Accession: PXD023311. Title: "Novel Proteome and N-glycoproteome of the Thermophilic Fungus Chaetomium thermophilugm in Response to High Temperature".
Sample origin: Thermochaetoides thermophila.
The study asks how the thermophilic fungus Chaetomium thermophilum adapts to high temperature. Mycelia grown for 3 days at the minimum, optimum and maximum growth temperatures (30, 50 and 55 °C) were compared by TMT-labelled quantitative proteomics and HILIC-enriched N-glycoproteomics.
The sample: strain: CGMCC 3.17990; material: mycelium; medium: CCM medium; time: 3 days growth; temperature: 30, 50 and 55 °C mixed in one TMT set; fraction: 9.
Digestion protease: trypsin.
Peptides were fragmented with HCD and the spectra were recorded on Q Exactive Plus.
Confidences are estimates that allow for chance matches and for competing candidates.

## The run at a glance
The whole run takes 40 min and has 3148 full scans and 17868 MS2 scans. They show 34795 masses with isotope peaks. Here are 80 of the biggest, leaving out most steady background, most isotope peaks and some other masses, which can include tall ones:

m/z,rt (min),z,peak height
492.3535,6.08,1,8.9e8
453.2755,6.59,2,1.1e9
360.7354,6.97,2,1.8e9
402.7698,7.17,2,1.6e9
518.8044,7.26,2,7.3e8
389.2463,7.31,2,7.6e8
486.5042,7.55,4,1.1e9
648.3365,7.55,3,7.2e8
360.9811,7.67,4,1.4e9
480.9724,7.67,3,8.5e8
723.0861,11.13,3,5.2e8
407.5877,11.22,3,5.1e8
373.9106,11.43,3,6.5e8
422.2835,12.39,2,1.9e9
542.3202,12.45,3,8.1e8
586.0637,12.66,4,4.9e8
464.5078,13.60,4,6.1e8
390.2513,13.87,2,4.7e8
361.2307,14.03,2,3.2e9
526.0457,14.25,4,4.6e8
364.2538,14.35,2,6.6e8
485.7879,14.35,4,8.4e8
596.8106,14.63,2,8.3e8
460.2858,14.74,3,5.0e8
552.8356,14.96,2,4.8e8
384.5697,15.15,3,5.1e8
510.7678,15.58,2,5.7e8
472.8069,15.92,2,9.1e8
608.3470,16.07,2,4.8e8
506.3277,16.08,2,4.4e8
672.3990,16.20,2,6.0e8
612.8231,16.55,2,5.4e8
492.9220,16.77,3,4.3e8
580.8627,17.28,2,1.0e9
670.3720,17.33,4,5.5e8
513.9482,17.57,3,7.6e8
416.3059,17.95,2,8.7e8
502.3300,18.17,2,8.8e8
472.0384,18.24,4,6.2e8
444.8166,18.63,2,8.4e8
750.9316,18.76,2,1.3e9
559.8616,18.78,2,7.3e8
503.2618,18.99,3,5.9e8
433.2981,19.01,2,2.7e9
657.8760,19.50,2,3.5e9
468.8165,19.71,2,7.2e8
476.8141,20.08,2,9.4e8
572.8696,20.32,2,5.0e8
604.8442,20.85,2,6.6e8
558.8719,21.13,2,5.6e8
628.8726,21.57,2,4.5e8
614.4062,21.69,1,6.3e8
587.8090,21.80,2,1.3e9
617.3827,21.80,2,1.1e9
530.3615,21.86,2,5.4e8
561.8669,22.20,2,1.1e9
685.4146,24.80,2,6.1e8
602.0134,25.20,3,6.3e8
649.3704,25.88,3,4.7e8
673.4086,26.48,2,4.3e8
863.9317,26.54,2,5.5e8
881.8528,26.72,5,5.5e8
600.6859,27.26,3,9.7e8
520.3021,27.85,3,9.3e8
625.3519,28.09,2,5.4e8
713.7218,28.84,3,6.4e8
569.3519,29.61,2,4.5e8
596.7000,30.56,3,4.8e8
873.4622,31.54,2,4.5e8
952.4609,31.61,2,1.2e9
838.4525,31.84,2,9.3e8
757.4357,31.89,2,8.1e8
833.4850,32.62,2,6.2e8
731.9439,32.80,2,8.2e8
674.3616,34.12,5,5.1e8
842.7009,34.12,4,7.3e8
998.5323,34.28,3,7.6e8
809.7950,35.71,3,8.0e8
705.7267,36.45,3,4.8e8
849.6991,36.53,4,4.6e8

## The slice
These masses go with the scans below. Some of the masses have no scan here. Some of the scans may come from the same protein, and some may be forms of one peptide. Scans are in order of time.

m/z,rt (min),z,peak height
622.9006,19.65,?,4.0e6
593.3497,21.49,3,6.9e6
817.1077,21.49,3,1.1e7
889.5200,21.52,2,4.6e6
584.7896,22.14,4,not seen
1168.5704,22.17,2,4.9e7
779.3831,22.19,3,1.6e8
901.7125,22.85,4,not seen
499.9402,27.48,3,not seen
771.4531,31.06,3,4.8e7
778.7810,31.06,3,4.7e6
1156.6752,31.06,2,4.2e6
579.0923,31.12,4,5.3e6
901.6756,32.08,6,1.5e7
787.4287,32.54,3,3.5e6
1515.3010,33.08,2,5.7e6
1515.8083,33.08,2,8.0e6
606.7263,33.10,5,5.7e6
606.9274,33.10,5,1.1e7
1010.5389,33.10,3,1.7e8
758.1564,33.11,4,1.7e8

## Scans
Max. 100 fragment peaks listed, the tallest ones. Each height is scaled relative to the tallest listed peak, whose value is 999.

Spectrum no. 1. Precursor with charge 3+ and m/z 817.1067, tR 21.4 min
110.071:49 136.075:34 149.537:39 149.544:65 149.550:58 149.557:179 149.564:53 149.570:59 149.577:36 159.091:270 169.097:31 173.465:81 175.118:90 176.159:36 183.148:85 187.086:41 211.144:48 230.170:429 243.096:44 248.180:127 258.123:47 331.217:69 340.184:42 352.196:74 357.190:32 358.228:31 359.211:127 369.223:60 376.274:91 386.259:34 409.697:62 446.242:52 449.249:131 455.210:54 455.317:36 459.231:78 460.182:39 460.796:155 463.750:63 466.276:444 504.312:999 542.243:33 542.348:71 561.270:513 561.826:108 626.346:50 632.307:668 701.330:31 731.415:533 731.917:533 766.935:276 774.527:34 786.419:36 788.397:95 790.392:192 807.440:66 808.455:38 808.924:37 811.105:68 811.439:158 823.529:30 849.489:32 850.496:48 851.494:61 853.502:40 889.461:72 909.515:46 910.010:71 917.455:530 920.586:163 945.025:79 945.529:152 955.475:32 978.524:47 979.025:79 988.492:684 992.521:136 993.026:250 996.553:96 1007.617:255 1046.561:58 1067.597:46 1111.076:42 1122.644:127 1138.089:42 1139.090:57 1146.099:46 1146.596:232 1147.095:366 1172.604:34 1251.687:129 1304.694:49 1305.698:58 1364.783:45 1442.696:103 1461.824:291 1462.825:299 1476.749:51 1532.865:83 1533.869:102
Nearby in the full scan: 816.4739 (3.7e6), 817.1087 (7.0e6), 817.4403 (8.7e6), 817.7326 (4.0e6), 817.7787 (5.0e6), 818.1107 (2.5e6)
Likeliest peptide: [TMT6plex]-ESDAWVAPIEDSPK[TMT6plex]PPPR (prob. 99%)
Protein: 6-phosphogluconolactonase (CTHT_0025400, G0S5Y8, Chaetomium thermophilum)
Interpreted peaks:
504.31,y7++
988.49,b7
632.31,b4
731.42,y11++
731.92,y11++ 13C
917.46,b6
561.27,b3
466.28,y4
230.17,cleaved tag
1462.83,y11 13C
1461.82,y11
766.94,y12++
159.09,immonium W
1007.62,y7
993.03,b14++ 13C
920.59,y6
811.44,precursor-NH3+++
460.80,y6++
945.53,y15++ 13C
992.52,b14++
449.25,y4-NH3
1251.69,y9
1122.64,y8
359.21,b1
561.83,y8++
1442.70,b11
1533.87,y12 13C
175.12,y1
183.15,int. PI-CO
1532.87,y12
945.03,y15++
352.20,y3-NH3
889.46,a6
910.01,y14++ 13C
542.35,int. SPK[TMT6plex]
331.22,a1
811.11,precursor-H2O+++
369.22,y3
455.21,int. PIED
446.24,b2
626.35,y9++
211.14,int. PI
258.12,int. AW
909.52,y14++
340.18,int. PIE
460.18,int. SDAW
455.32,int. PK[TMT6plex]
542.24,int. PIEDS
357.19,int. AWV
169.10,int. AP
823.53,y5

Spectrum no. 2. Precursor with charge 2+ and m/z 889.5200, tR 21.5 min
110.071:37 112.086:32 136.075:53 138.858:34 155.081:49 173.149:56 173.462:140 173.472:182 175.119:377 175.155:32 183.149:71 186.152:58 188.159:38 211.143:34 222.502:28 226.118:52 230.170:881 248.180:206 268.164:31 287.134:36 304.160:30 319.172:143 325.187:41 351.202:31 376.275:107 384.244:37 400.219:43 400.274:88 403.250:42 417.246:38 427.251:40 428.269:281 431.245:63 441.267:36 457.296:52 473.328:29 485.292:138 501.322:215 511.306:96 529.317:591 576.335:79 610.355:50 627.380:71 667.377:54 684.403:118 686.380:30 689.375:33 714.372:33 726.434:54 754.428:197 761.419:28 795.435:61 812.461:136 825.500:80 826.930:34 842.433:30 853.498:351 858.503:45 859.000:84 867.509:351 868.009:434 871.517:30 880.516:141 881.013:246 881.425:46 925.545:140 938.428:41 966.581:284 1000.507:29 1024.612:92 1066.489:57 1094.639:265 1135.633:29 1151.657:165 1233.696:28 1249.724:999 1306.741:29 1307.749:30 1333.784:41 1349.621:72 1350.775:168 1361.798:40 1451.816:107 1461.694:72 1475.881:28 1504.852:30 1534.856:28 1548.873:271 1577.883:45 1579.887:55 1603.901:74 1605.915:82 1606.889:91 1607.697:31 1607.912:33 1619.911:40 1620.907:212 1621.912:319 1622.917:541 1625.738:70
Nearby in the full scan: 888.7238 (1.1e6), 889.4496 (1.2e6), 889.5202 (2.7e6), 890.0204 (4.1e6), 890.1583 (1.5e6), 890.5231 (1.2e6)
Likeliest peptide: [TMT6plex]-PTTPQVIQGPIIER (prob. 99%)
Protein: DUF8035 domain-containing protein (CTHT_0014550, G0S1R6, Chaetomium thermophilum)
Interpreted peaks:
1249.72,y11
230.17,cleaved tag
529.32,b3
175.12,y1
853.50,b6
966.58,b7
428.27,b2
1094.64,b8
881.01,precursor-NH3++
501.32,a3
754.43,b5
1350.78,y12
1151.66,b9
880.52,precursor-H2O++
925.55,y8
812.46,y7
684.40,y6
1451.82,y13
511.31,b3-H2O
1024.61,y9
400.27,a2
825.50,a6
627.38,y5
183.15,int. PI-CO
795.44,y7-NH3
667.38,y6-NH3
726.43,a5
226.12,int. PQ
610.36,y5-NH3
155.08,int. GP
400.22,y3-NH3
325.19,int. PQV
1361.80,b11
417.25,y3
287.13,y2-NH3
211.14,int. PI
112.09,immonium R-NH3
268.16,int. GPI
304.16,y2

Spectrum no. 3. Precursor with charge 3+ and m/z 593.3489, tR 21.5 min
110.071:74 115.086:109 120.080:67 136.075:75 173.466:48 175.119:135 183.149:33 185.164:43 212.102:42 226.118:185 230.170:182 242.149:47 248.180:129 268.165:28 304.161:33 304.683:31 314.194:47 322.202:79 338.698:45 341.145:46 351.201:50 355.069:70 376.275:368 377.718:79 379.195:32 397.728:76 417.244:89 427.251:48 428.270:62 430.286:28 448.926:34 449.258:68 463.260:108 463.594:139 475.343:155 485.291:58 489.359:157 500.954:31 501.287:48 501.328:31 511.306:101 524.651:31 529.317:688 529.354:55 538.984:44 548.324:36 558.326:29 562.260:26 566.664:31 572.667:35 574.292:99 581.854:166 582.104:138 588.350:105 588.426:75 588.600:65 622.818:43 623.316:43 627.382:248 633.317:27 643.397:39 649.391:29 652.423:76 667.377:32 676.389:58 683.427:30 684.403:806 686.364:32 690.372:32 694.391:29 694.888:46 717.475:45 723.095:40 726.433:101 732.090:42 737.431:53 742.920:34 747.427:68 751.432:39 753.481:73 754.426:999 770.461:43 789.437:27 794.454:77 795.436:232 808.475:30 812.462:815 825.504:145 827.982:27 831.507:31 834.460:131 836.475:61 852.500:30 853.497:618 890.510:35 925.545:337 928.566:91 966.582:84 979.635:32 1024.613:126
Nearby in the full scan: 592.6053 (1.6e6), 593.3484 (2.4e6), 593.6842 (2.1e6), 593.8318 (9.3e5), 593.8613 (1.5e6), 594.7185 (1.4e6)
The same neutral mass as scan 2, in a different charge state and at about the same time. Shared peaks include that scan's y1, y2, y3, y5, y6, y7, y8 and y9.
Likeliest peptide: [TMT6plex]-PTTPQVIQGPIIER (prob. 99%)
Protein: DUF8035 domain-containing protein (CTHT_0014550, G0S1R6, Chaetomium thermophilum)
Interpreted peaks:
754.43,b5
812.46,y7
684.40,y6
529.32,b3
853.50,b6
925.55,y8
627.38,y5
795.44,y7-NH3
226.12,int. PQ
230.17,cleaved tag
825.50,a6
175.12,y1
1024.61,y9
726.43,a5
511.31,b3-H2O
417.24,y3
966.58,b7
794.45,y7-H2O
397.73,y7-H2O++
428.27,b2
836.48,b6-NH3
242.15,int. IQ
314.19,y5++
304.16,y2
667.38,y6-NH3
268.17,int. GPI

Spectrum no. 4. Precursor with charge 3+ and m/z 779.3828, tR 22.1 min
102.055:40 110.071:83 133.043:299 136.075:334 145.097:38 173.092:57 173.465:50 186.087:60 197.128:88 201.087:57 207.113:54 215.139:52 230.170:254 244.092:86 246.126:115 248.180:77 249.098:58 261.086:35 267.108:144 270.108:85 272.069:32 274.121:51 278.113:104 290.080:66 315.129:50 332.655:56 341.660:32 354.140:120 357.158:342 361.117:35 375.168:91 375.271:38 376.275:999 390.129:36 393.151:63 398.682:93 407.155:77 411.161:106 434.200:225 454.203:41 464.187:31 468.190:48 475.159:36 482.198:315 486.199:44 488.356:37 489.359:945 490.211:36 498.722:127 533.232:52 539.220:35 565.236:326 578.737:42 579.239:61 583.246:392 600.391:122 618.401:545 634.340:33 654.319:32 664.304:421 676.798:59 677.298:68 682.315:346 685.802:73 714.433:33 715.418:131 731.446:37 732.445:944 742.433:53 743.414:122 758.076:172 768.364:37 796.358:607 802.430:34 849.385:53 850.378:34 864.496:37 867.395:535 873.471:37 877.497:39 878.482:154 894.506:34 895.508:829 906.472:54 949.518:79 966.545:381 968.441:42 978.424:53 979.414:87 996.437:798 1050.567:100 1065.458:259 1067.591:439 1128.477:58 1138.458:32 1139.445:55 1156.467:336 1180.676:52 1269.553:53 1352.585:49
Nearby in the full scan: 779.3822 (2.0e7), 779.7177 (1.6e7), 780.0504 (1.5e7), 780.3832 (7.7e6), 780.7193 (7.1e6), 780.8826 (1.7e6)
Likeliest peptide: [Acetyl]-SHSGATVNAEC[Carbamidomethyl]ITAYNELK[TMT6plex] (prob. 99%)
Protein: Cofilin (CTHT_0006070, G0RYB2, Chaetomium thermophilum)
Interpreted peaks:
376.28,y1
489.36,y2
732.45,y4
895.51,y5
996.44,b10
796.36,b8
618.40,y3
867.40,b9
1067.59,y7
664.30,b7-H2O
583.25,b6
966.55,y6
682.32,b7
357.16,int. C[Carbamidomethyl]IT-H2O
1156.47,b11
136.08,immonium Y
565.24,b6-H2O
482.20,b5
133.04,immonium C(cam)
230.17,cleaved tag
434.20,b9++
878.48,y5-NH3
267.11,b2
715.42,y4-NH3
498.72,b10++
600.39,y3-H2O
354.14,b3
246.13,int. C[Carbamidomethyl]I-CO
411.16,b4
278.11,int. YN
1050.57,y7-NH3
398.68,b8++
375.17,int. C[Carbamidomethyl]IT
197.13,int. IT-H2O
979.41,b10-NH3
244.09,int. NE
110.07,immonium H
949.52,y6-NH3
407.16,int. YNE
685.80,b13++
677.30,b13-H2O++ 13C
290.08,int. EC[Carbamidomethyl]
393.15,b4-H2O
186.09,int. NA
676.80,b13-H2O++
249.10,b2-H2O
1128.48,a11
173.09,int. AT
201.09,int. AE
332.66,b7-H2O++
1139.45,b11-NH3
1269.55,b12
849.39,b9-H2O
978.42,b10-H2O
1180.68,y8
215.14,int. IT
274.12,int. C[Carbamidomethyl]I
315.13,int. NAE
1352.59,b13-H2O
578.74,b11++
968.44,a10
454.20,a5
102.06,a1
877.50,y5-H2O
145.10,int. AT-CO
768.36,a8
475.16,int. NAEC[Carbamidomethyl]
490.21,b10-NH3++
361.12,int. AEC[Carbamidomethyl]
714.43,y4-H2O
272.07,int. EC[Carbamidomethyl]-H2O
1138.46,b11-H2O
654.32,a7
341.66,b7++
464.19,b5-H2O

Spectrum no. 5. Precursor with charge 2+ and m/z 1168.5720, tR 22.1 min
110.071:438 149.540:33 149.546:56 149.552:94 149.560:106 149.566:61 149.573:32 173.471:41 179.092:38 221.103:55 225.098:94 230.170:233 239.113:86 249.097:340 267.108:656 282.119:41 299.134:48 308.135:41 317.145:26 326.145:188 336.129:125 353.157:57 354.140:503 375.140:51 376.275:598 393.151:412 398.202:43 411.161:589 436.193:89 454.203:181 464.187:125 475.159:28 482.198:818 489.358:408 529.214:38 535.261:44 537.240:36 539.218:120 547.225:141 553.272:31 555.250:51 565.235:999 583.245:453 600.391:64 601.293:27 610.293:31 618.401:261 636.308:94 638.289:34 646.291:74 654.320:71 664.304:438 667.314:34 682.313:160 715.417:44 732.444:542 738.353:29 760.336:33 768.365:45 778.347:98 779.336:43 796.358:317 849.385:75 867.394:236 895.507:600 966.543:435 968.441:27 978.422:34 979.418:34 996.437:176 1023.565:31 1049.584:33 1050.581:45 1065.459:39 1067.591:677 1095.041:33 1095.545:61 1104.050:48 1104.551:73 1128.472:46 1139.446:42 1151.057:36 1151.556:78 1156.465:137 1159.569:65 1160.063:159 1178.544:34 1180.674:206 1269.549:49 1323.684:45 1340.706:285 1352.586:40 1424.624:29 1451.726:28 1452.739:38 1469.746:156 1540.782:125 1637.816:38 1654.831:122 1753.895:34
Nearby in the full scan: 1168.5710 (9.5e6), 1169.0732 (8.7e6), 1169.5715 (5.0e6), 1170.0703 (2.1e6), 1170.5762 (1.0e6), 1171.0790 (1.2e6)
Same neutral mass as scan 4, in a different charge state and at about the same time. Shared peaks include that scan's y1, y2, y3, y4, y5, y6, y7 and y8.
Likeliest peptide: [Acetyl]-SHSGATVNAEC[Carbamidomethyl]ITAYNELK[TMT6plex] (prob. 99%)
Protein: Cofilin (CTHT_0006070, G0RYB2, Chaetomium thermophilum)
Interpreted peaks:
565.24,b6-H2O
482.20,b5
1067.59,y7
267.11,b2
895.51,y5
376.28,y1
411.16,b4
732.44,y4
354.14,b3
583.25,b6
664.30,b7-H2O
110.07,immonium H
966.54,y6
393.15,b4-H2O
489.36,y2
249.10,b2-H2O
796.36,b8
1340.71,y9
618.40,y3
867.39,b9
230.17,cleaved tag
1180.67,y8
326.15,a3
454.20,a5
996.44,b10
682.31,b7
1160.06,precursor-NH3++
1469.75,y10
1156.47,b11
336.13,b3-H2O
1540.78,y11
464.19,b5-H2O
1654.83,y12
778.35,b8-H2O
225.10,int. HS
239.11,a2
849.39,b9-H2O
1104.55,y18++ 13C
654.32,a7
1159.57,precursor-H2O++
600.39,y3-H2O
1095.55,y18-NH3++
353.16,int. HSGA
555.25,a6
1269.55,b12
1104.05,y18++
1128.47,a11
1323.68,y9-NH3
768.37,a8
715.42,y4-NH3
779.34,b8-NH3
1139.45,b11-NH3
282.12,int. HSG
1352.59,b13-H2O
1452.74,y10-H2O 13C
979.42,b10-NH3
1753.90,y13
978.42,b10-H2O
1095.04,y18-H2O++
1049.58,y7-H2O
1451.73,y10-H2O
475.16,int. NAEC[Carbamidomethyl]
968.44,a10
317.15,int. SGAT

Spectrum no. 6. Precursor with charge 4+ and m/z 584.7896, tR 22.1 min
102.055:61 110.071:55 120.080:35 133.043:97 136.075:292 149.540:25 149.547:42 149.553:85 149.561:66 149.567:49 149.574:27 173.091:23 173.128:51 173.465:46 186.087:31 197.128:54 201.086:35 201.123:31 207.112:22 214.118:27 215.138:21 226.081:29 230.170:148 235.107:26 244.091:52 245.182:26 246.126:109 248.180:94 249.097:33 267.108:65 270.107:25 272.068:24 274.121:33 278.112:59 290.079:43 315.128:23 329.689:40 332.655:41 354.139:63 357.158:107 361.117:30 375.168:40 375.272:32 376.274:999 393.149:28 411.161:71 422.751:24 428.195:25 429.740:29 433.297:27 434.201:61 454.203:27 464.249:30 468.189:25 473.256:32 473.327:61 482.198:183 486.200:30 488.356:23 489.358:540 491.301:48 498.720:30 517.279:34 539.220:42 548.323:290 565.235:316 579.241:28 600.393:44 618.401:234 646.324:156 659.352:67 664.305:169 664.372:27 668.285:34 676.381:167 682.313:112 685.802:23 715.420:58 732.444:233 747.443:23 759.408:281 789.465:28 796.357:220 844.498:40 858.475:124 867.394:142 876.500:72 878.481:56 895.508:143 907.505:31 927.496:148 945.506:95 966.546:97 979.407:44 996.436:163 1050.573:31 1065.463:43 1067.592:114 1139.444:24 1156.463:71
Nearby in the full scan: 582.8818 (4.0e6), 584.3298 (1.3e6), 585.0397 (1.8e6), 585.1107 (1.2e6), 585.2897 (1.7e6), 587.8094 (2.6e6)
Same neutral mass as scan 5, at another charge and at about the same time. The peaks in common include scan 5's b11, y1, y2, y3, y4, y5, y6 and y7.
Likeliest peptide: [Acetyl]-SHSGATVNAEC[Carbamidomethyl]ITAYNELK[TMT6plex] (prob. 99%)
Protein: Cofilin (CTHT_0006070, G0RYB2, Chaetomium thermophilum)
Interpreted peaks:
376.27,y1
489.36,y2
565.24,b6-H2O
136.08,immonium Y
618.40,y3
732.44,y4
796.36,b8
482.20,b5
664.31,b7-H2O
996.44,b10
230.17,cleaved tag
895.51,y5
867.39,b9
1067.59,y7
682.31,b7
246.13,int. C[Carbamidomethyl]I-CO
357.16,int. C[Carbamidomethyl]IT-H2O
133.04,immonium C(cam)
966.55,y6
411.16,b4
1156.46,b11
267.11,b2
354.14,b3
102.06,a1
434.20,b9++
278.11,int. YN
715.42,y4-NH3
878.48,y5-NH3
110.07,immonium H
197.13,int. IT-H2O
244.09,int. NE
173.13,int. TV-CO
979.41,b10-NH3
600.39,y3-H2O
290.08,int. EC[Carbamidomethyl]
332.66,b7-H2O++
375.17,int. C[Carbamidomethyl]IT
201.09,int. AE
249.10,b2-H2O
274.12,int. C[Carbamidomethyl]I
201.12,int. TV
186.09,int. NA
1050.57,y7-NH3
361.12,int. AEC[Carbamidomethyl]
498.72,b10++
226.08,int. NE-H2O
393.15,b4-H2O
214.12,int. VN
454.20,a5
235.11,int. AY
245.18,y2++
1139.44,b11-NH3
272.07,int. EC[Carbamidomethyl]-H2O
685.80,b13++
173.09,int. AT
315.13,int. NAE
207.11,int. AY-CO
215.14,int. IT

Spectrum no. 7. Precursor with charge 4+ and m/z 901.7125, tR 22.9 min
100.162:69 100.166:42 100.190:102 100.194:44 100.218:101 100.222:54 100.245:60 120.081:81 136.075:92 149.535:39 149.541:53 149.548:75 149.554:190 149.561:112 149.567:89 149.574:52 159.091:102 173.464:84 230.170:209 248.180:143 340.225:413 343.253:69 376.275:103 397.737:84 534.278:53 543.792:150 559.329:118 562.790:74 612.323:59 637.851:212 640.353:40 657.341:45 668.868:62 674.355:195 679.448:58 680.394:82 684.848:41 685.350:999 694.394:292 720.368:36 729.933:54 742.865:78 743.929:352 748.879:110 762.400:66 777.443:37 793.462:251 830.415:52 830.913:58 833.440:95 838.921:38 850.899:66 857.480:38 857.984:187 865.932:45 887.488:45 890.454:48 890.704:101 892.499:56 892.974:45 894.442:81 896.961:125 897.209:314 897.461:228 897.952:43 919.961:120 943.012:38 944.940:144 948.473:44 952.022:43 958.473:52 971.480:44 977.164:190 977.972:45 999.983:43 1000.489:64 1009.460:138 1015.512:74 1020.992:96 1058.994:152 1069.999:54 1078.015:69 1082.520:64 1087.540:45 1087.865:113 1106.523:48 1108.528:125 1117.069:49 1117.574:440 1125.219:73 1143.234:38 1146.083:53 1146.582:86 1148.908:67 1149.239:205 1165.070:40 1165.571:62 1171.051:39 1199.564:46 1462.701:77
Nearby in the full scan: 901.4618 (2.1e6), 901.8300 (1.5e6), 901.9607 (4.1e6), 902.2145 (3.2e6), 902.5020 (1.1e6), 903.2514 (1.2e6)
Likeliest peptide: [TMT6plex]-LTDDNK[TMT6plex]EIVVESTSEDGPEYEDFRK[TMT6plex] at M+1 (prob. 99%)
Protein: Cofilin (CTHT_0006070, G0RYB2, Chaetomium thermophilum)
Interpreted peaks:
685.35,y9++
1117.57,b16++
340.23,y3++
743.93,b9++
897.21,precursor-NH3++++
694.39,b8++
793.46,b10++
897.46,precursor-NH3++++ 13C
637.85,b7++
230.17,cleaved tag
674.36,b4
977.16,y21+++
857.98,b11++
1058.99,y16++
543.79,y6++
944.94,y14++
1009.46,y15++
1108.53,y17++
896.96,precursor-H2O++++
559.33,b3
376.28,y1
136.08,immonium Y
1146.58,b17++ 13C
397.74,y4++
120.08,immonium F
742.87,y10++
1462.70,b22++
1015.51,y22+++
343.25,b1
850.90,y12++
1165.57,y18++ 13C
679.45,y3
892.50,b12-H2O++
1146.08,b17++
1087.54,y24+++
952.02,b13++
1165.07,y18++
943.01,b13-H2O++
777.44,y4-NH3

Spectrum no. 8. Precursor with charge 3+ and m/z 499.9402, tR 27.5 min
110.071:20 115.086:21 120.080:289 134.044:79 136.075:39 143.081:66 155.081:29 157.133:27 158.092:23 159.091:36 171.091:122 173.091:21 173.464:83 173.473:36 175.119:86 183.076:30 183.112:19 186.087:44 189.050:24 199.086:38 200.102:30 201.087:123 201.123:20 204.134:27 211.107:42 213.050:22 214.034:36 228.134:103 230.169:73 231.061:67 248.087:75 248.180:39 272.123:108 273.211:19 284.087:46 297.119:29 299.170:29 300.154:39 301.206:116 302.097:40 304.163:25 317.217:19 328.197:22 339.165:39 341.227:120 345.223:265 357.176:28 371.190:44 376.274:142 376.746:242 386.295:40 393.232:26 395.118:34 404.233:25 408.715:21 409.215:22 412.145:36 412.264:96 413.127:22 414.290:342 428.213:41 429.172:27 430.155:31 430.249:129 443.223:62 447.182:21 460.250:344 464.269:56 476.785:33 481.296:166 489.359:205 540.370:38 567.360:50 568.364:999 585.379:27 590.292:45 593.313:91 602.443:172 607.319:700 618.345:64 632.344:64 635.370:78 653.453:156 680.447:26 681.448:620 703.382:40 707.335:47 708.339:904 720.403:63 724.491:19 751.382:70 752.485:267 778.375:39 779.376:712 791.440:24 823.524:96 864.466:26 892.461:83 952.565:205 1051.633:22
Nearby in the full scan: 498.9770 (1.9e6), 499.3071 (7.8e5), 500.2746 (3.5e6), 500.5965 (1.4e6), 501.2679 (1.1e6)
Likeliest peptide: [TMT6plex]-ALPGLAAEVQAND (prob. 99%)
Protein: Cofilin (CTHT_0006070, G0RYB2, Chaetomium thermophilum)
Interpreted peaks:
568.36,b4
681.45,b5
414.29,b2
752.49,b6
952.57,b8
653.45,a5
301.21,b1
272.12,int. AAE
823.52,b7
134.04,y1
248.09,y2
230.17,cleaved tag
231.06,y2-NH3
371.19,int. AAEV
428.21,int. AEVQ
386.30,a2
302.10,y3-NH3
339.17,int. EVQ-H2O
300.15,int. AEV
540.37,a4
430.16,y4-NH3
299.17,int. VQA
357.18,int. EVQ
429.17,y4-H2O
1051.63,b9
447.18,y4
273.21,a1
724.49,a6

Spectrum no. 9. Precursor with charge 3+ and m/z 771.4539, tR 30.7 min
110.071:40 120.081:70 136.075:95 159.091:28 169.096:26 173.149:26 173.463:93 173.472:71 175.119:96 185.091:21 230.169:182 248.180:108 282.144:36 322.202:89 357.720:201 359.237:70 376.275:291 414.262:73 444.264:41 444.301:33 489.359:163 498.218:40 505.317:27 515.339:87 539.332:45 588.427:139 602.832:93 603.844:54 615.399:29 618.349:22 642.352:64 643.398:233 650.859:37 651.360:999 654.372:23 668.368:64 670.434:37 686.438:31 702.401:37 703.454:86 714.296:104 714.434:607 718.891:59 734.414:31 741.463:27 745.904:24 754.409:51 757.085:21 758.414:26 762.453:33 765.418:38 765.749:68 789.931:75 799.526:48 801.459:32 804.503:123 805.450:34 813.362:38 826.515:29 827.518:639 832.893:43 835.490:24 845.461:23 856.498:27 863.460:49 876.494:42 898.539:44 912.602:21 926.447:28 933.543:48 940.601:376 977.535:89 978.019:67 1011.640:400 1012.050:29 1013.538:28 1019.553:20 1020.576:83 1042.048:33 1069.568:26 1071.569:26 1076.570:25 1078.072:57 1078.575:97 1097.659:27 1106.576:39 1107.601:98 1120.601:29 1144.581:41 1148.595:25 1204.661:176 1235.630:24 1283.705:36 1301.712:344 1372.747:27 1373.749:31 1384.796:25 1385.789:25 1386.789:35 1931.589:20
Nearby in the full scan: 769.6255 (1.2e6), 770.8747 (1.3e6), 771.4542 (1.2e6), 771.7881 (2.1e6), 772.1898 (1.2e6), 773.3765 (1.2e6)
Likeliest peptide: [TMT6plex]-TLAQALLAPPSSETDVIK[TMT6plex] (prob. 99%)
Protein: 6-phosphogluconolactonase (CTHT_0025400, G0S5Y8, Chaetomium thermophilum)
Interpreted peaks:
651.36,y10++
827.52,b6
714.43,b5
1011.64,b8
940.60,b7
1301.71,y10
376.28,y1
643.40,b4
230.17,cleaved tag
1204.66,y9
489.36,y2
588.43,y3
804.50,y5
1107.60,y8
602.83,y9++
515.34,b3
703.45,y4
1020.58,y7
642.35,y10-H2O++
799.53,a6
933.54,y6
498.22,int. PPSSE
282.14,int. PPS
1283.71,y10-H2O
444.30,b2
734.41,y12-H2O++
686.44,a5
1373.75,y11 13C
615.40,a4
1372.75,y11
169.10,int. AP
912.60,a7
185.09,int. PS

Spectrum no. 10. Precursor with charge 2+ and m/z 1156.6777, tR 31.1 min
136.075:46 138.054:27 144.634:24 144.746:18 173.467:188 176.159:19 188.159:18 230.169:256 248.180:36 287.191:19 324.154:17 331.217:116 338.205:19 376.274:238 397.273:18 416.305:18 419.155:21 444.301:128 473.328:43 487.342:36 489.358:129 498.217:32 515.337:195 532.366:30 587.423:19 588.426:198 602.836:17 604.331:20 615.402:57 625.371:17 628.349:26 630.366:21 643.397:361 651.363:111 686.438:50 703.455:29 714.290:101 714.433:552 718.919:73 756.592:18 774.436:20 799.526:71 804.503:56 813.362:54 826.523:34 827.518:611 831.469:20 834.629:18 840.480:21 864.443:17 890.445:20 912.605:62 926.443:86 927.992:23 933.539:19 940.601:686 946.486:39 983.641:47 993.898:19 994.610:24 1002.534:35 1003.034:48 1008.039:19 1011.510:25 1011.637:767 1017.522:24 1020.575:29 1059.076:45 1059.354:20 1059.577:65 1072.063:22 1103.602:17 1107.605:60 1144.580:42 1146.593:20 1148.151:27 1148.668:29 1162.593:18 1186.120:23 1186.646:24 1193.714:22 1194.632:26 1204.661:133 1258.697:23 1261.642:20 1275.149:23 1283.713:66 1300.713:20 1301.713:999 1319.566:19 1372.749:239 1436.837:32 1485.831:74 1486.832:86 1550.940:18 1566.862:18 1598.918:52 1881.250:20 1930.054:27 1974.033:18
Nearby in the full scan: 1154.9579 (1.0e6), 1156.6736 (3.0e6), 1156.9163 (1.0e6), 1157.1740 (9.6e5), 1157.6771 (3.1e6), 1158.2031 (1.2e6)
Same neutral mass as scan 9, at another charge and at about the same time. Shared peaks include scan 9's y6, y7, y8, y9, y9++, y10, y10++ and y11.
Likeliest peptide: [TMT6plex]-TLAQALLAPPSSETDVIK[TMT6plex] (prob. 99%)
Protein: 6-phosphogluconolactonase (CTHT_0025400, G0S5Y8, Chaetomium thermophilum)
Interpreted peaks:
1301.71,y10
1011.64,b8
940.60,b7
827.52,b6
714.43,b5
643.40,b4
230.17,cleaved tag
1372.75,y11
376.27,y1
588.43,y3
515.34,b3
1204.66,y9
489.36,y2
444.30,b2
331.22,b1
651.36,y10++
1486.83,y12 13C
1485.83,y12
799.53,a6
1283.71,y10-H2O
912.61,a7
1107.61,y8
615.40,a4
804.50,y5
1598.92,y13
686.44,a5
983.64,a8
487.34,a3
498.22,int. PPSSE
703.46,y4
1020.58,y7
1186.65,y9-H2O
994.61,b8-NH3
933.54,y6
416.31,a2
602.84,y9++

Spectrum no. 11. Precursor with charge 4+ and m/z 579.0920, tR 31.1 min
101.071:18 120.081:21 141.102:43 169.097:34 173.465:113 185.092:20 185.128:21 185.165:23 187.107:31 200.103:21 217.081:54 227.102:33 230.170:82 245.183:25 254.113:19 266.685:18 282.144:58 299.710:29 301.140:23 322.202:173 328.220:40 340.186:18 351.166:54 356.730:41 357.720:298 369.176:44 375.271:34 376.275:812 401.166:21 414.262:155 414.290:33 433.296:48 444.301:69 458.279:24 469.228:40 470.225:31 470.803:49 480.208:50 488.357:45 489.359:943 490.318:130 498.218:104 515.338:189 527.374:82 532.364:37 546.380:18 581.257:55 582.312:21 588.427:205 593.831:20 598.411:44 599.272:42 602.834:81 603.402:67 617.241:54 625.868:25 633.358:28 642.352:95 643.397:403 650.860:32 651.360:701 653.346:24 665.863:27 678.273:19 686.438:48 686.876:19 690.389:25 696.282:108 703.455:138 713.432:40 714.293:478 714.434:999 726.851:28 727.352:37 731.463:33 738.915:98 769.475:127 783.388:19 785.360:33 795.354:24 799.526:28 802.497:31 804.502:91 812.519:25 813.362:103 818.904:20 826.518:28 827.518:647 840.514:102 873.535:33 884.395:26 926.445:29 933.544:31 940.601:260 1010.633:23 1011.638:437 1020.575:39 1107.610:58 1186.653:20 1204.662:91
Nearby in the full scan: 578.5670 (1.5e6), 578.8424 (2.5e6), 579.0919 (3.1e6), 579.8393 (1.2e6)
Likeliest peptide: [TMT6plex]-TLAQALLAPPSSETDVIK[TMT6plex] at M+1 (prob. 99%)
Protein: 6-phosphogluconolactonase (CTHT_0025400, G0S5Y8, Chaetomium thermophilum)
Interpreted peaks:
714.43,b5
489.36,y2
376.28,y1
651.36,y10++
827.52,b6
1011.64,b8
643.40,b4
940.60,b7
588.43,y3
515.34,b3
703.46,y4
498.22,int. PPSSE
642.35,y10-H2O++
1204.66,y9
804.50,y5
230.17,cleaved tag
602.83,y9++
444.30,b2
282.14,int. PPS
1107.61,y8
217.08,int. SE
617.24,int. PSSETD
686.44,a5
369.18,int. PPSS
141.10,int. AP-CO
1020.58,y7
169.10,int. AP
933.54,y6
799.53,a6
245.18,y2++
185.13,int. LA
200.10,int. AQ
401.17,int. PSSE
185.09,int. PS
1186.65,y9-H2O
593.83,y9-H2O++
686.88,y11++
101.07,immonium Q

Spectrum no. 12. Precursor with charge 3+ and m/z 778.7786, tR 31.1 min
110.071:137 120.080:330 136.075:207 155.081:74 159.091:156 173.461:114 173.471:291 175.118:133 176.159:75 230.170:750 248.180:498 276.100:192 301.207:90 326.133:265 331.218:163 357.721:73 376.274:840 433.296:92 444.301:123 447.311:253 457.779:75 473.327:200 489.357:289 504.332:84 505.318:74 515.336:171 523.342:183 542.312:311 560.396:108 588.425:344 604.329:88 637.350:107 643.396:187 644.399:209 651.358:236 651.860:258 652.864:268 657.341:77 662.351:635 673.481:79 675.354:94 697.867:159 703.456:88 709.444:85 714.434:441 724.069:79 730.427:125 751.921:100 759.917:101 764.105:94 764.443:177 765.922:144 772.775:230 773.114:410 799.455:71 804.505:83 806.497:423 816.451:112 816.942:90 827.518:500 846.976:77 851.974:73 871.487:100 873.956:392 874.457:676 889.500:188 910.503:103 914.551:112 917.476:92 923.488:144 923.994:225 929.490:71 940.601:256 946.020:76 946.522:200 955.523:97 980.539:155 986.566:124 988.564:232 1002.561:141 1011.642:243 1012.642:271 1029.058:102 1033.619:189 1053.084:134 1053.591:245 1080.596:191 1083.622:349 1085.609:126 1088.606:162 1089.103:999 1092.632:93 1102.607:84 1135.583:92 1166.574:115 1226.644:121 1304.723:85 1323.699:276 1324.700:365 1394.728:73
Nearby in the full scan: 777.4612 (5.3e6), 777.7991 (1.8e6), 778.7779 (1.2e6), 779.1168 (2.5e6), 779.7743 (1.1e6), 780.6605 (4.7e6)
Relative to scan 10, this peptide measures about 21.97 Da heavier. The peaks in common include that scan's b6, b7, b8, y1, y2, y3, y4 and y5. Moved by the same mass, divided by the ion's charge: that scan's y6 to 955.52, y9 to 1226.64, y10 to 1323.70, y10++ to 662.35, y11 to 1394.73.
Likeliest peptide: [TMT6plex]-TLAQALLAPPSSETDVIK[TMT6plex] with a sodium ion in place of a proton (+21.982 Da); the site is not settled (prob. 90%)
Protein: 6-phosphogluconolactonase (CTHT_0025400, G0S5Y8, Chaetomium thermophilum)
Interpreted peaks:
376.27,y1
230.17,cleaved tag
662.35,y10++
827.52,b6
714.43,b5
773.11,precursor-NH3+++
1324.70,y10 13C
588.43,y3
489.36,y2
1323.70,y10
1012.64,b8 13C
940.60,b7
1011.64,b8
772.78,precursor-H2O+++
643.40,b4
515.34,b3
331.22,b1
697.87,y11++
1002.56,y17++
444.30,b2
1226.64,y9
910.50,y15++
955.52,y6
703.46,y4
804.51,y5
946.02,y16++
1394.73,y11

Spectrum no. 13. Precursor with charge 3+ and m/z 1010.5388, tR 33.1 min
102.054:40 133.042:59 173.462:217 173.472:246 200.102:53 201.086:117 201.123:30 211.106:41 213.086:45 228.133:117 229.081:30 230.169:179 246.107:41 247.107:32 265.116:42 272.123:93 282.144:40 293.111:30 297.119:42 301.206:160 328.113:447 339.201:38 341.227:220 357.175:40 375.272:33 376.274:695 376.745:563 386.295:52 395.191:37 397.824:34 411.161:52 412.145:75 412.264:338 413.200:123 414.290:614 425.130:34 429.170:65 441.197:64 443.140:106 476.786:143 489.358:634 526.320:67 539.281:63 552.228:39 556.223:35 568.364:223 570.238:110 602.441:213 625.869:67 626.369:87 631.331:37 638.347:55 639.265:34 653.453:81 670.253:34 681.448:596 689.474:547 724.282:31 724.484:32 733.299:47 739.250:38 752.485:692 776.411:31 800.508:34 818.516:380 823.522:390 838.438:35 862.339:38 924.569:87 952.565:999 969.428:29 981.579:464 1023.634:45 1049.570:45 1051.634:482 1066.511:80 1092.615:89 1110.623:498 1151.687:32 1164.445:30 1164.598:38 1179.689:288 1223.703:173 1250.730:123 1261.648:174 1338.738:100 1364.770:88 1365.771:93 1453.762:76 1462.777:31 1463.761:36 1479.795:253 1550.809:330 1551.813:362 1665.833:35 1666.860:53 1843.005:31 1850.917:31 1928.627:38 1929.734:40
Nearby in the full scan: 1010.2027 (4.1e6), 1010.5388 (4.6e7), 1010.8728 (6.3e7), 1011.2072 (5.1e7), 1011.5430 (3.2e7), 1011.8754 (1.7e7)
Relative to scan 8, this peptide measures about 1531.80 Da heavier. Shared peaks include that scan's b1, b2, b4, b5, b6, b7, b8 and b9. Moved by the same mass: that scan's y1 to 1665.83 (y12 here).
Likeliest peptide: [TMT6plex]-ALPGLAAEVQANDPDDIEYESLLK[TMT6plex] (prob. 99%)
Protein: Cofilin (CTHT_0006070, G0RYB2, Chaetomium thermophilum)
Interpreted peaks:
952.57,b8
376.27,y1
752.49,b6
489.36,y2
414.29,b2
681.45,b5
689.47,y4
1110.62,y7
1051.63,b9
981.58,y6
328.11,int. DPD
823.52,b7
818.52,y5
1551.81,y11 13C
1550.81,y11
1179.69,b10
1479.80,b13
568.36,b4
602.44,y3
230.17,cleaved tag
1223.70,y8
301.21,b1
1250.73,b11
228.13,int. VQ
201.09,int. AE
570.24,int. PDDIE
443.14,int. DPDD
1338.74,y9
1365.77,b12 13C
272.12,int. AAE
1092.62,y7-H2O
1364.77,b12
924.57,a8
653.45,a5
1453.76,y10
429.17,int. QAND
441.20,int. PDDI
539.28,int. PGLAAE
200.10,int. QA
386.30,a2
733.30,int. PDDIEY
1023.63,a9
213.09,int. DP
265.12,int. EY-CO
357.18,int. EVQ
102.05,immonium E
339.20,int. PGLA
1665.83,y12
800.51,y5-H2O
1462.78,b13-NH3
1850.92,y14
201.12,int. SL
293.11,int. EY

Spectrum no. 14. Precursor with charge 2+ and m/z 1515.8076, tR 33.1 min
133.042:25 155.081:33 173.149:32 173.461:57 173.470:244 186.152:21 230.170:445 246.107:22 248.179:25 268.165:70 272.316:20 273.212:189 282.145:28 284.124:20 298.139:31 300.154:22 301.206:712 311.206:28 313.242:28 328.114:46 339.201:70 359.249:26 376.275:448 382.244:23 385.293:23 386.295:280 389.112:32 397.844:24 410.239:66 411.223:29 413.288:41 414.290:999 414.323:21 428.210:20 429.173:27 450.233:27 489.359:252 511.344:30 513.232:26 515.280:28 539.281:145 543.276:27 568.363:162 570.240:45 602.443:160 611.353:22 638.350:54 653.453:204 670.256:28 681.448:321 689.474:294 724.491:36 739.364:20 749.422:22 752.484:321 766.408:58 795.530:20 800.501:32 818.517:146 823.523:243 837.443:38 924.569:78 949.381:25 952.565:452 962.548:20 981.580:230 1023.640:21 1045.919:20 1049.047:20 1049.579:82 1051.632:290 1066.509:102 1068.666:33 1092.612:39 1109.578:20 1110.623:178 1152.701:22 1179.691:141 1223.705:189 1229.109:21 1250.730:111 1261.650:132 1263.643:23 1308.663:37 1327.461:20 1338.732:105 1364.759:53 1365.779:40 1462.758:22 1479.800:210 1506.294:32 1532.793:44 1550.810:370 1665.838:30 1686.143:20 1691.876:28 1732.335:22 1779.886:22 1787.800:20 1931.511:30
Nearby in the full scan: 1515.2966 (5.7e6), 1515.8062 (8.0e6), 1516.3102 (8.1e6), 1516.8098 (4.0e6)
Likeliest peptide: [TMT6plex]-ALPGLAAEVQANDPDDIEYESLLK[TMT6plex] at M+1 (prob. 99%)
Protein: Cofilin (CTHT_0006070, G0RYB2, Chaetomium thermophilum)
Interpreted peaks:
414.29,b2
301.21,b1
952.57,b8
376.28,y1
230.17,cleaved tag
1550.81,y11
681.45,b5
752.48,b6
689.47,y4
1051.63,b9
386.30,a2
489.36,y2
823.52,b7
981.58,y6
1479.80,b13
653.45,a5
1223.71,y8
273.21,a1
1110.62,y7
568.36,b4
602.44,y3
818.52,y5
539.28,int. PGLAAE
1179.69,b10
1250.73,b11
1338.73,y9
924.57,a8
268.17,int. LPG
339.20,int. PGLA
410.24,int. PGLAA
1364.76,b12
328.11,int. DPD
570.24,int. PDDIE
1532.79,y11-H2O
1092.61,y7-H2O
1308.66,y22++
724.49,a6
155.08,int. PG
800.50,y5-H2O
1506.29,precursor-H2O++
1665.84,y12
511.34,b3
282.15,int. AEV-H2O
1691.88,b15
429.17,int. QAND
359.25,y1-NH3
1462.76,b13-NH3
1779.89,y13
300.15,int. AEV
1023.64,a9
795.53,a7
428.21,int. AEVQ

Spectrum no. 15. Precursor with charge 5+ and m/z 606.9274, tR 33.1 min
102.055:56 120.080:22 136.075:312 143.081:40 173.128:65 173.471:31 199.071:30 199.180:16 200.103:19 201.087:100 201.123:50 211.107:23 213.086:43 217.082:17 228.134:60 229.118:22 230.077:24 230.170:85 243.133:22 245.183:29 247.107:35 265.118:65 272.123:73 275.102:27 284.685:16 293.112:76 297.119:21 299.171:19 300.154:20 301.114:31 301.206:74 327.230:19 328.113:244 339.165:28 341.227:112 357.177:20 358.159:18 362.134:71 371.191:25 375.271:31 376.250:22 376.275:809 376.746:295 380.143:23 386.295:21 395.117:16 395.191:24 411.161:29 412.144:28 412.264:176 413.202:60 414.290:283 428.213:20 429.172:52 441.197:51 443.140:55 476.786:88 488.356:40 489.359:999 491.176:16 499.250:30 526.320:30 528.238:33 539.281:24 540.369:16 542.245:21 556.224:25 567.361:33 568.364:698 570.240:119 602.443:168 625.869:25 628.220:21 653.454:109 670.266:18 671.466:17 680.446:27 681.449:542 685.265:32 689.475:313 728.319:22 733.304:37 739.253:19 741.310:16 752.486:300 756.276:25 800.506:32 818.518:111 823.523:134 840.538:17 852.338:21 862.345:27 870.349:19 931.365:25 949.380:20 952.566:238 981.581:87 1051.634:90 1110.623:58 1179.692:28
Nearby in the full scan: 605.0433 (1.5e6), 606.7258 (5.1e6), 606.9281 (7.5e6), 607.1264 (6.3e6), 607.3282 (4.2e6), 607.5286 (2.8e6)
Likeliest peptide: [TMT6plex]-ALPGLAAEVQANDPDDIEYESLLK[TMT6plex] at M+1 (prob. 98%)
Protein: Cofilin (CTHT_0006070, G0RYB2, Chaetomium thermophilum)
Interpreted peaks:
489.36,y2
376.28,y1
568.36,b4
681.45,b5
689.48,y4
136.08,immonium Y
752.49,b6
414.29,b2
328.11,int. DPD
952.57,b8
602.44,y3
823.52,b7
570.24,int. PDDIE
818.52,y5
653.45,a5
201.09,int. AE
1051.63,b9
981.58,y6
230.17,cleaved tag
293.11,int. EY
301.21,b1
272.12,int. AAE
362.13,int. YES-H2O
173.13,int. SL-CO
265.12,int. EY-CO
228.13,int. VQ
1110.62,y7
102.06,immonium E
443.14,int. DPDD
429.17,int. QAND
441.20,int. PDDI
201.12,int. SL
213.09,int. DP
143.08,int. AA
733.30,int. PDDIEY
800.51,y5-H2O
301.11,int. AND
199.07,int. ES-H2O
245.18,y2++
339.17,int. EVQ-H2O
1179.69,b10
275.10,int. EY-H2O
371.19,int. AAEV
230.08,int. ND
539.28,int. PGLAAE
380.14,int. YES
211.11,int. EV-H2O
243.13,int. IE
229.12,int. EV
386.30,a2
357.18,int. EVQ
300.15,int. AEV
428.21,int. AEVQ
299.17,int. VQA
200.10,int. QA
358.16,int. DIE
671.47,y4-H2O
217.08,int. ES
540.37,a4

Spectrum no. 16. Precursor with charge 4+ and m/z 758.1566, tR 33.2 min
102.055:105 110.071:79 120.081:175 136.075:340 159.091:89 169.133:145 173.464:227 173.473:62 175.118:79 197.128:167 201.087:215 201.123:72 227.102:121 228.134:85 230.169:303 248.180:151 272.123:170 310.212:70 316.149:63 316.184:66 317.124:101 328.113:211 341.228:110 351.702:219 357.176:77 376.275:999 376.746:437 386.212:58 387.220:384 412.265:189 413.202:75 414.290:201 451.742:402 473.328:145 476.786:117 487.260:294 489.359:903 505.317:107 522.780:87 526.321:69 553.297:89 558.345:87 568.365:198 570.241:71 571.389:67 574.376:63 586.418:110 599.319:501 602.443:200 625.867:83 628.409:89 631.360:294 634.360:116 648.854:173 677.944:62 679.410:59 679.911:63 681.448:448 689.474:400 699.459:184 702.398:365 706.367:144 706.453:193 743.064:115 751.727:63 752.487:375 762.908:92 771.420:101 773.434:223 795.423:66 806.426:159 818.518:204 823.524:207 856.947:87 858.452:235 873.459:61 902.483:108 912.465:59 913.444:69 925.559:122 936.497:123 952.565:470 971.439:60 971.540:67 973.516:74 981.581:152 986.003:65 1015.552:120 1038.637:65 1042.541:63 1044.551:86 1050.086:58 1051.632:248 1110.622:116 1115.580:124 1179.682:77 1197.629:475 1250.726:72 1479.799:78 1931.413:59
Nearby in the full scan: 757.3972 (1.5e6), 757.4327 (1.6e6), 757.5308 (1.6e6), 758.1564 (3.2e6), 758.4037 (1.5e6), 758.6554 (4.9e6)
The same neutral mass as scan 13, in a different charge state and at about the same time. Shared peaks include that scan's b13, y1, y2, y3, y4, y5, y6 and y7.
Likeliest peptide: [TMT6plex]-ALPGLAAEVQANDPDDIEYESLLK[TMT6plex] (prob. 99%)
Protein: Cofilin (CTHT_0006070, G0RYB2, Chaetomium thermophilum)
Interpreted peaks:
376.28,y1
489.36,y2
952.57,b8
681.45,b5
689.47,y4
752.49,b6
136.08,immonium Y
230.17,cleaved tag
1051.63,b9
328.11,int. DPD
823.52,b7
818.52,y5
414.29,b2
602.44,y3
568.37,b4
272.12,int. AAE
981.58,y6
1110.62,y7
102.06,immonium E
1479.80,b13
357.18,int. EVQ
1179.68,b10
1250.73,b11
570.24,int. PDDIE

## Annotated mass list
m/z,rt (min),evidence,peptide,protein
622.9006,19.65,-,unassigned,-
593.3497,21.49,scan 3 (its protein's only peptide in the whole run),[TMT6plex]-PTTPQVIQGPIIER,DUF8035 domain-containing protein (G0S1R6) (rests on one peptide)
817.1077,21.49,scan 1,[TMT6plex]-ESDAWVAPIEDSPK[TMT6plex]PPPR,6-phosphogluconolactonase (G0S5Y8)
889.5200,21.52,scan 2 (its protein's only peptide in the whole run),[TMT6plex]-PTTPQVIQGPIIER,DUF8035 domain-containing protein (G0S1R6) (rests on one peptide)
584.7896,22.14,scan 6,[Acetyl]-SHSGATVNAEC[Carbamidomethyl]ITAYNELK[TMT6plex],Cofilin (G0RYB2)
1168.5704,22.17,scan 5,[Acetyl]-SHSGATVNAEC[Carbamidomethyl]ITAYNELK[TMT6plex],Cofilin (G0RYB2)
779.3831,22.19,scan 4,[Acetyl]-SHSGATVNAEC[Carbamidomethyl]ITAYNELK[TMT6plex],Cofilin (G0RYB2)
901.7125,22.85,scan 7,[TMT6plex]-LTDDNK[TMT6plex]EIVVESTSEDGPEYEDFRK[TMT6plex] at M+1,Cofilin (G0RYB2)
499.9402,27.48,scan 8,[TMT6plex]-ALPGLAAEVQAND,Cofilin (G0RYB2)
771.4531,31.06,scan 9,[TMT6plex]-TLAQALLAPPSSETDVIK[TMT6plex],6-phosphogluconolactonase (G0S5Y8)
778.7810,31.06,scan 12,"[TMT6plex]-TLAQALLAPPSSETDVIK[TMT6plex] and a sodium ion in place of a proton (+21.982 Da), position not fixed by the fragments",6-phosphogluconolactonase (G0S5Y8)
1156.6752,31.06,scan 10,[TMT6plex]-TLAQALLAPPSSETDVIK[TMT6plex],6-phosphogluconolactonase (G0S5Y8)
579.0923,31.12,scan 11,[TMT6plex]-TLAQALLAPPSSETDVIK[TMT6plex] at M+1,6-phosphogluconolactonase (G0S5Y8)
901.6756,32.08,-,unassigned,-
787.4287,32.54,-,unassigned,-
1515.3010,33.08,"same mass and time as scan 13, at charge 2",[TMT6plex]-ALPGLAAEVQANDPDDIEYESLLK[TMT6plex],Cofilin (G0RYB2)
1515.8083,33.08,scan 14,[TMT6plex]-ALPGLAAEVQANDPDDIEYESLLK[TMT6plex] at M+1,Cofilin (G0RYB2)
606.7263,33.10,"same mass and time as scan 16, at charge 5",[TMT6plex]-ALPGLAAEVQANDPDDIEYESLLK[TMT6plex],Cofilin (G0RYB2)
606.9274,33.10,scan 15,[TMT6plex]-ALPGLAAEVQANDPDDIEYESLLK[TMT6plex] at M+1,Cofilin (G0RYB2)
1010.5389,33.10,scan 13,[TMT6plex]-ALPGLAAEVQANDPDDIEYESLLK[TMT6plex],Cofilin (G0RYB2)
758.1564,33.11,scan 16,[TMT6plex]-ALPGLAAEVQANDPDDIEYESLLK[TMT6plex],Cofilin (G0RYB2)

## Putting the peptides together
- Scans 1, 9, 10, 11 and 12: 2 peptides of 6-phosphogluconolactonase (CTHT_0025400, G0S5Y8, Chaetomium thermophilum). These scans cover residues 50-67 and 172-189 of its 261 residues.
- Scans 4, 5, 6, 7, 8, 13, 14, 15 and 16: 4 peptides of Cofilin (CTHT_0006070, G0RYB2, Chaetomium thermophilum). These scans cover residues 2-20, 32-56 and 123-146 of its 155 residues.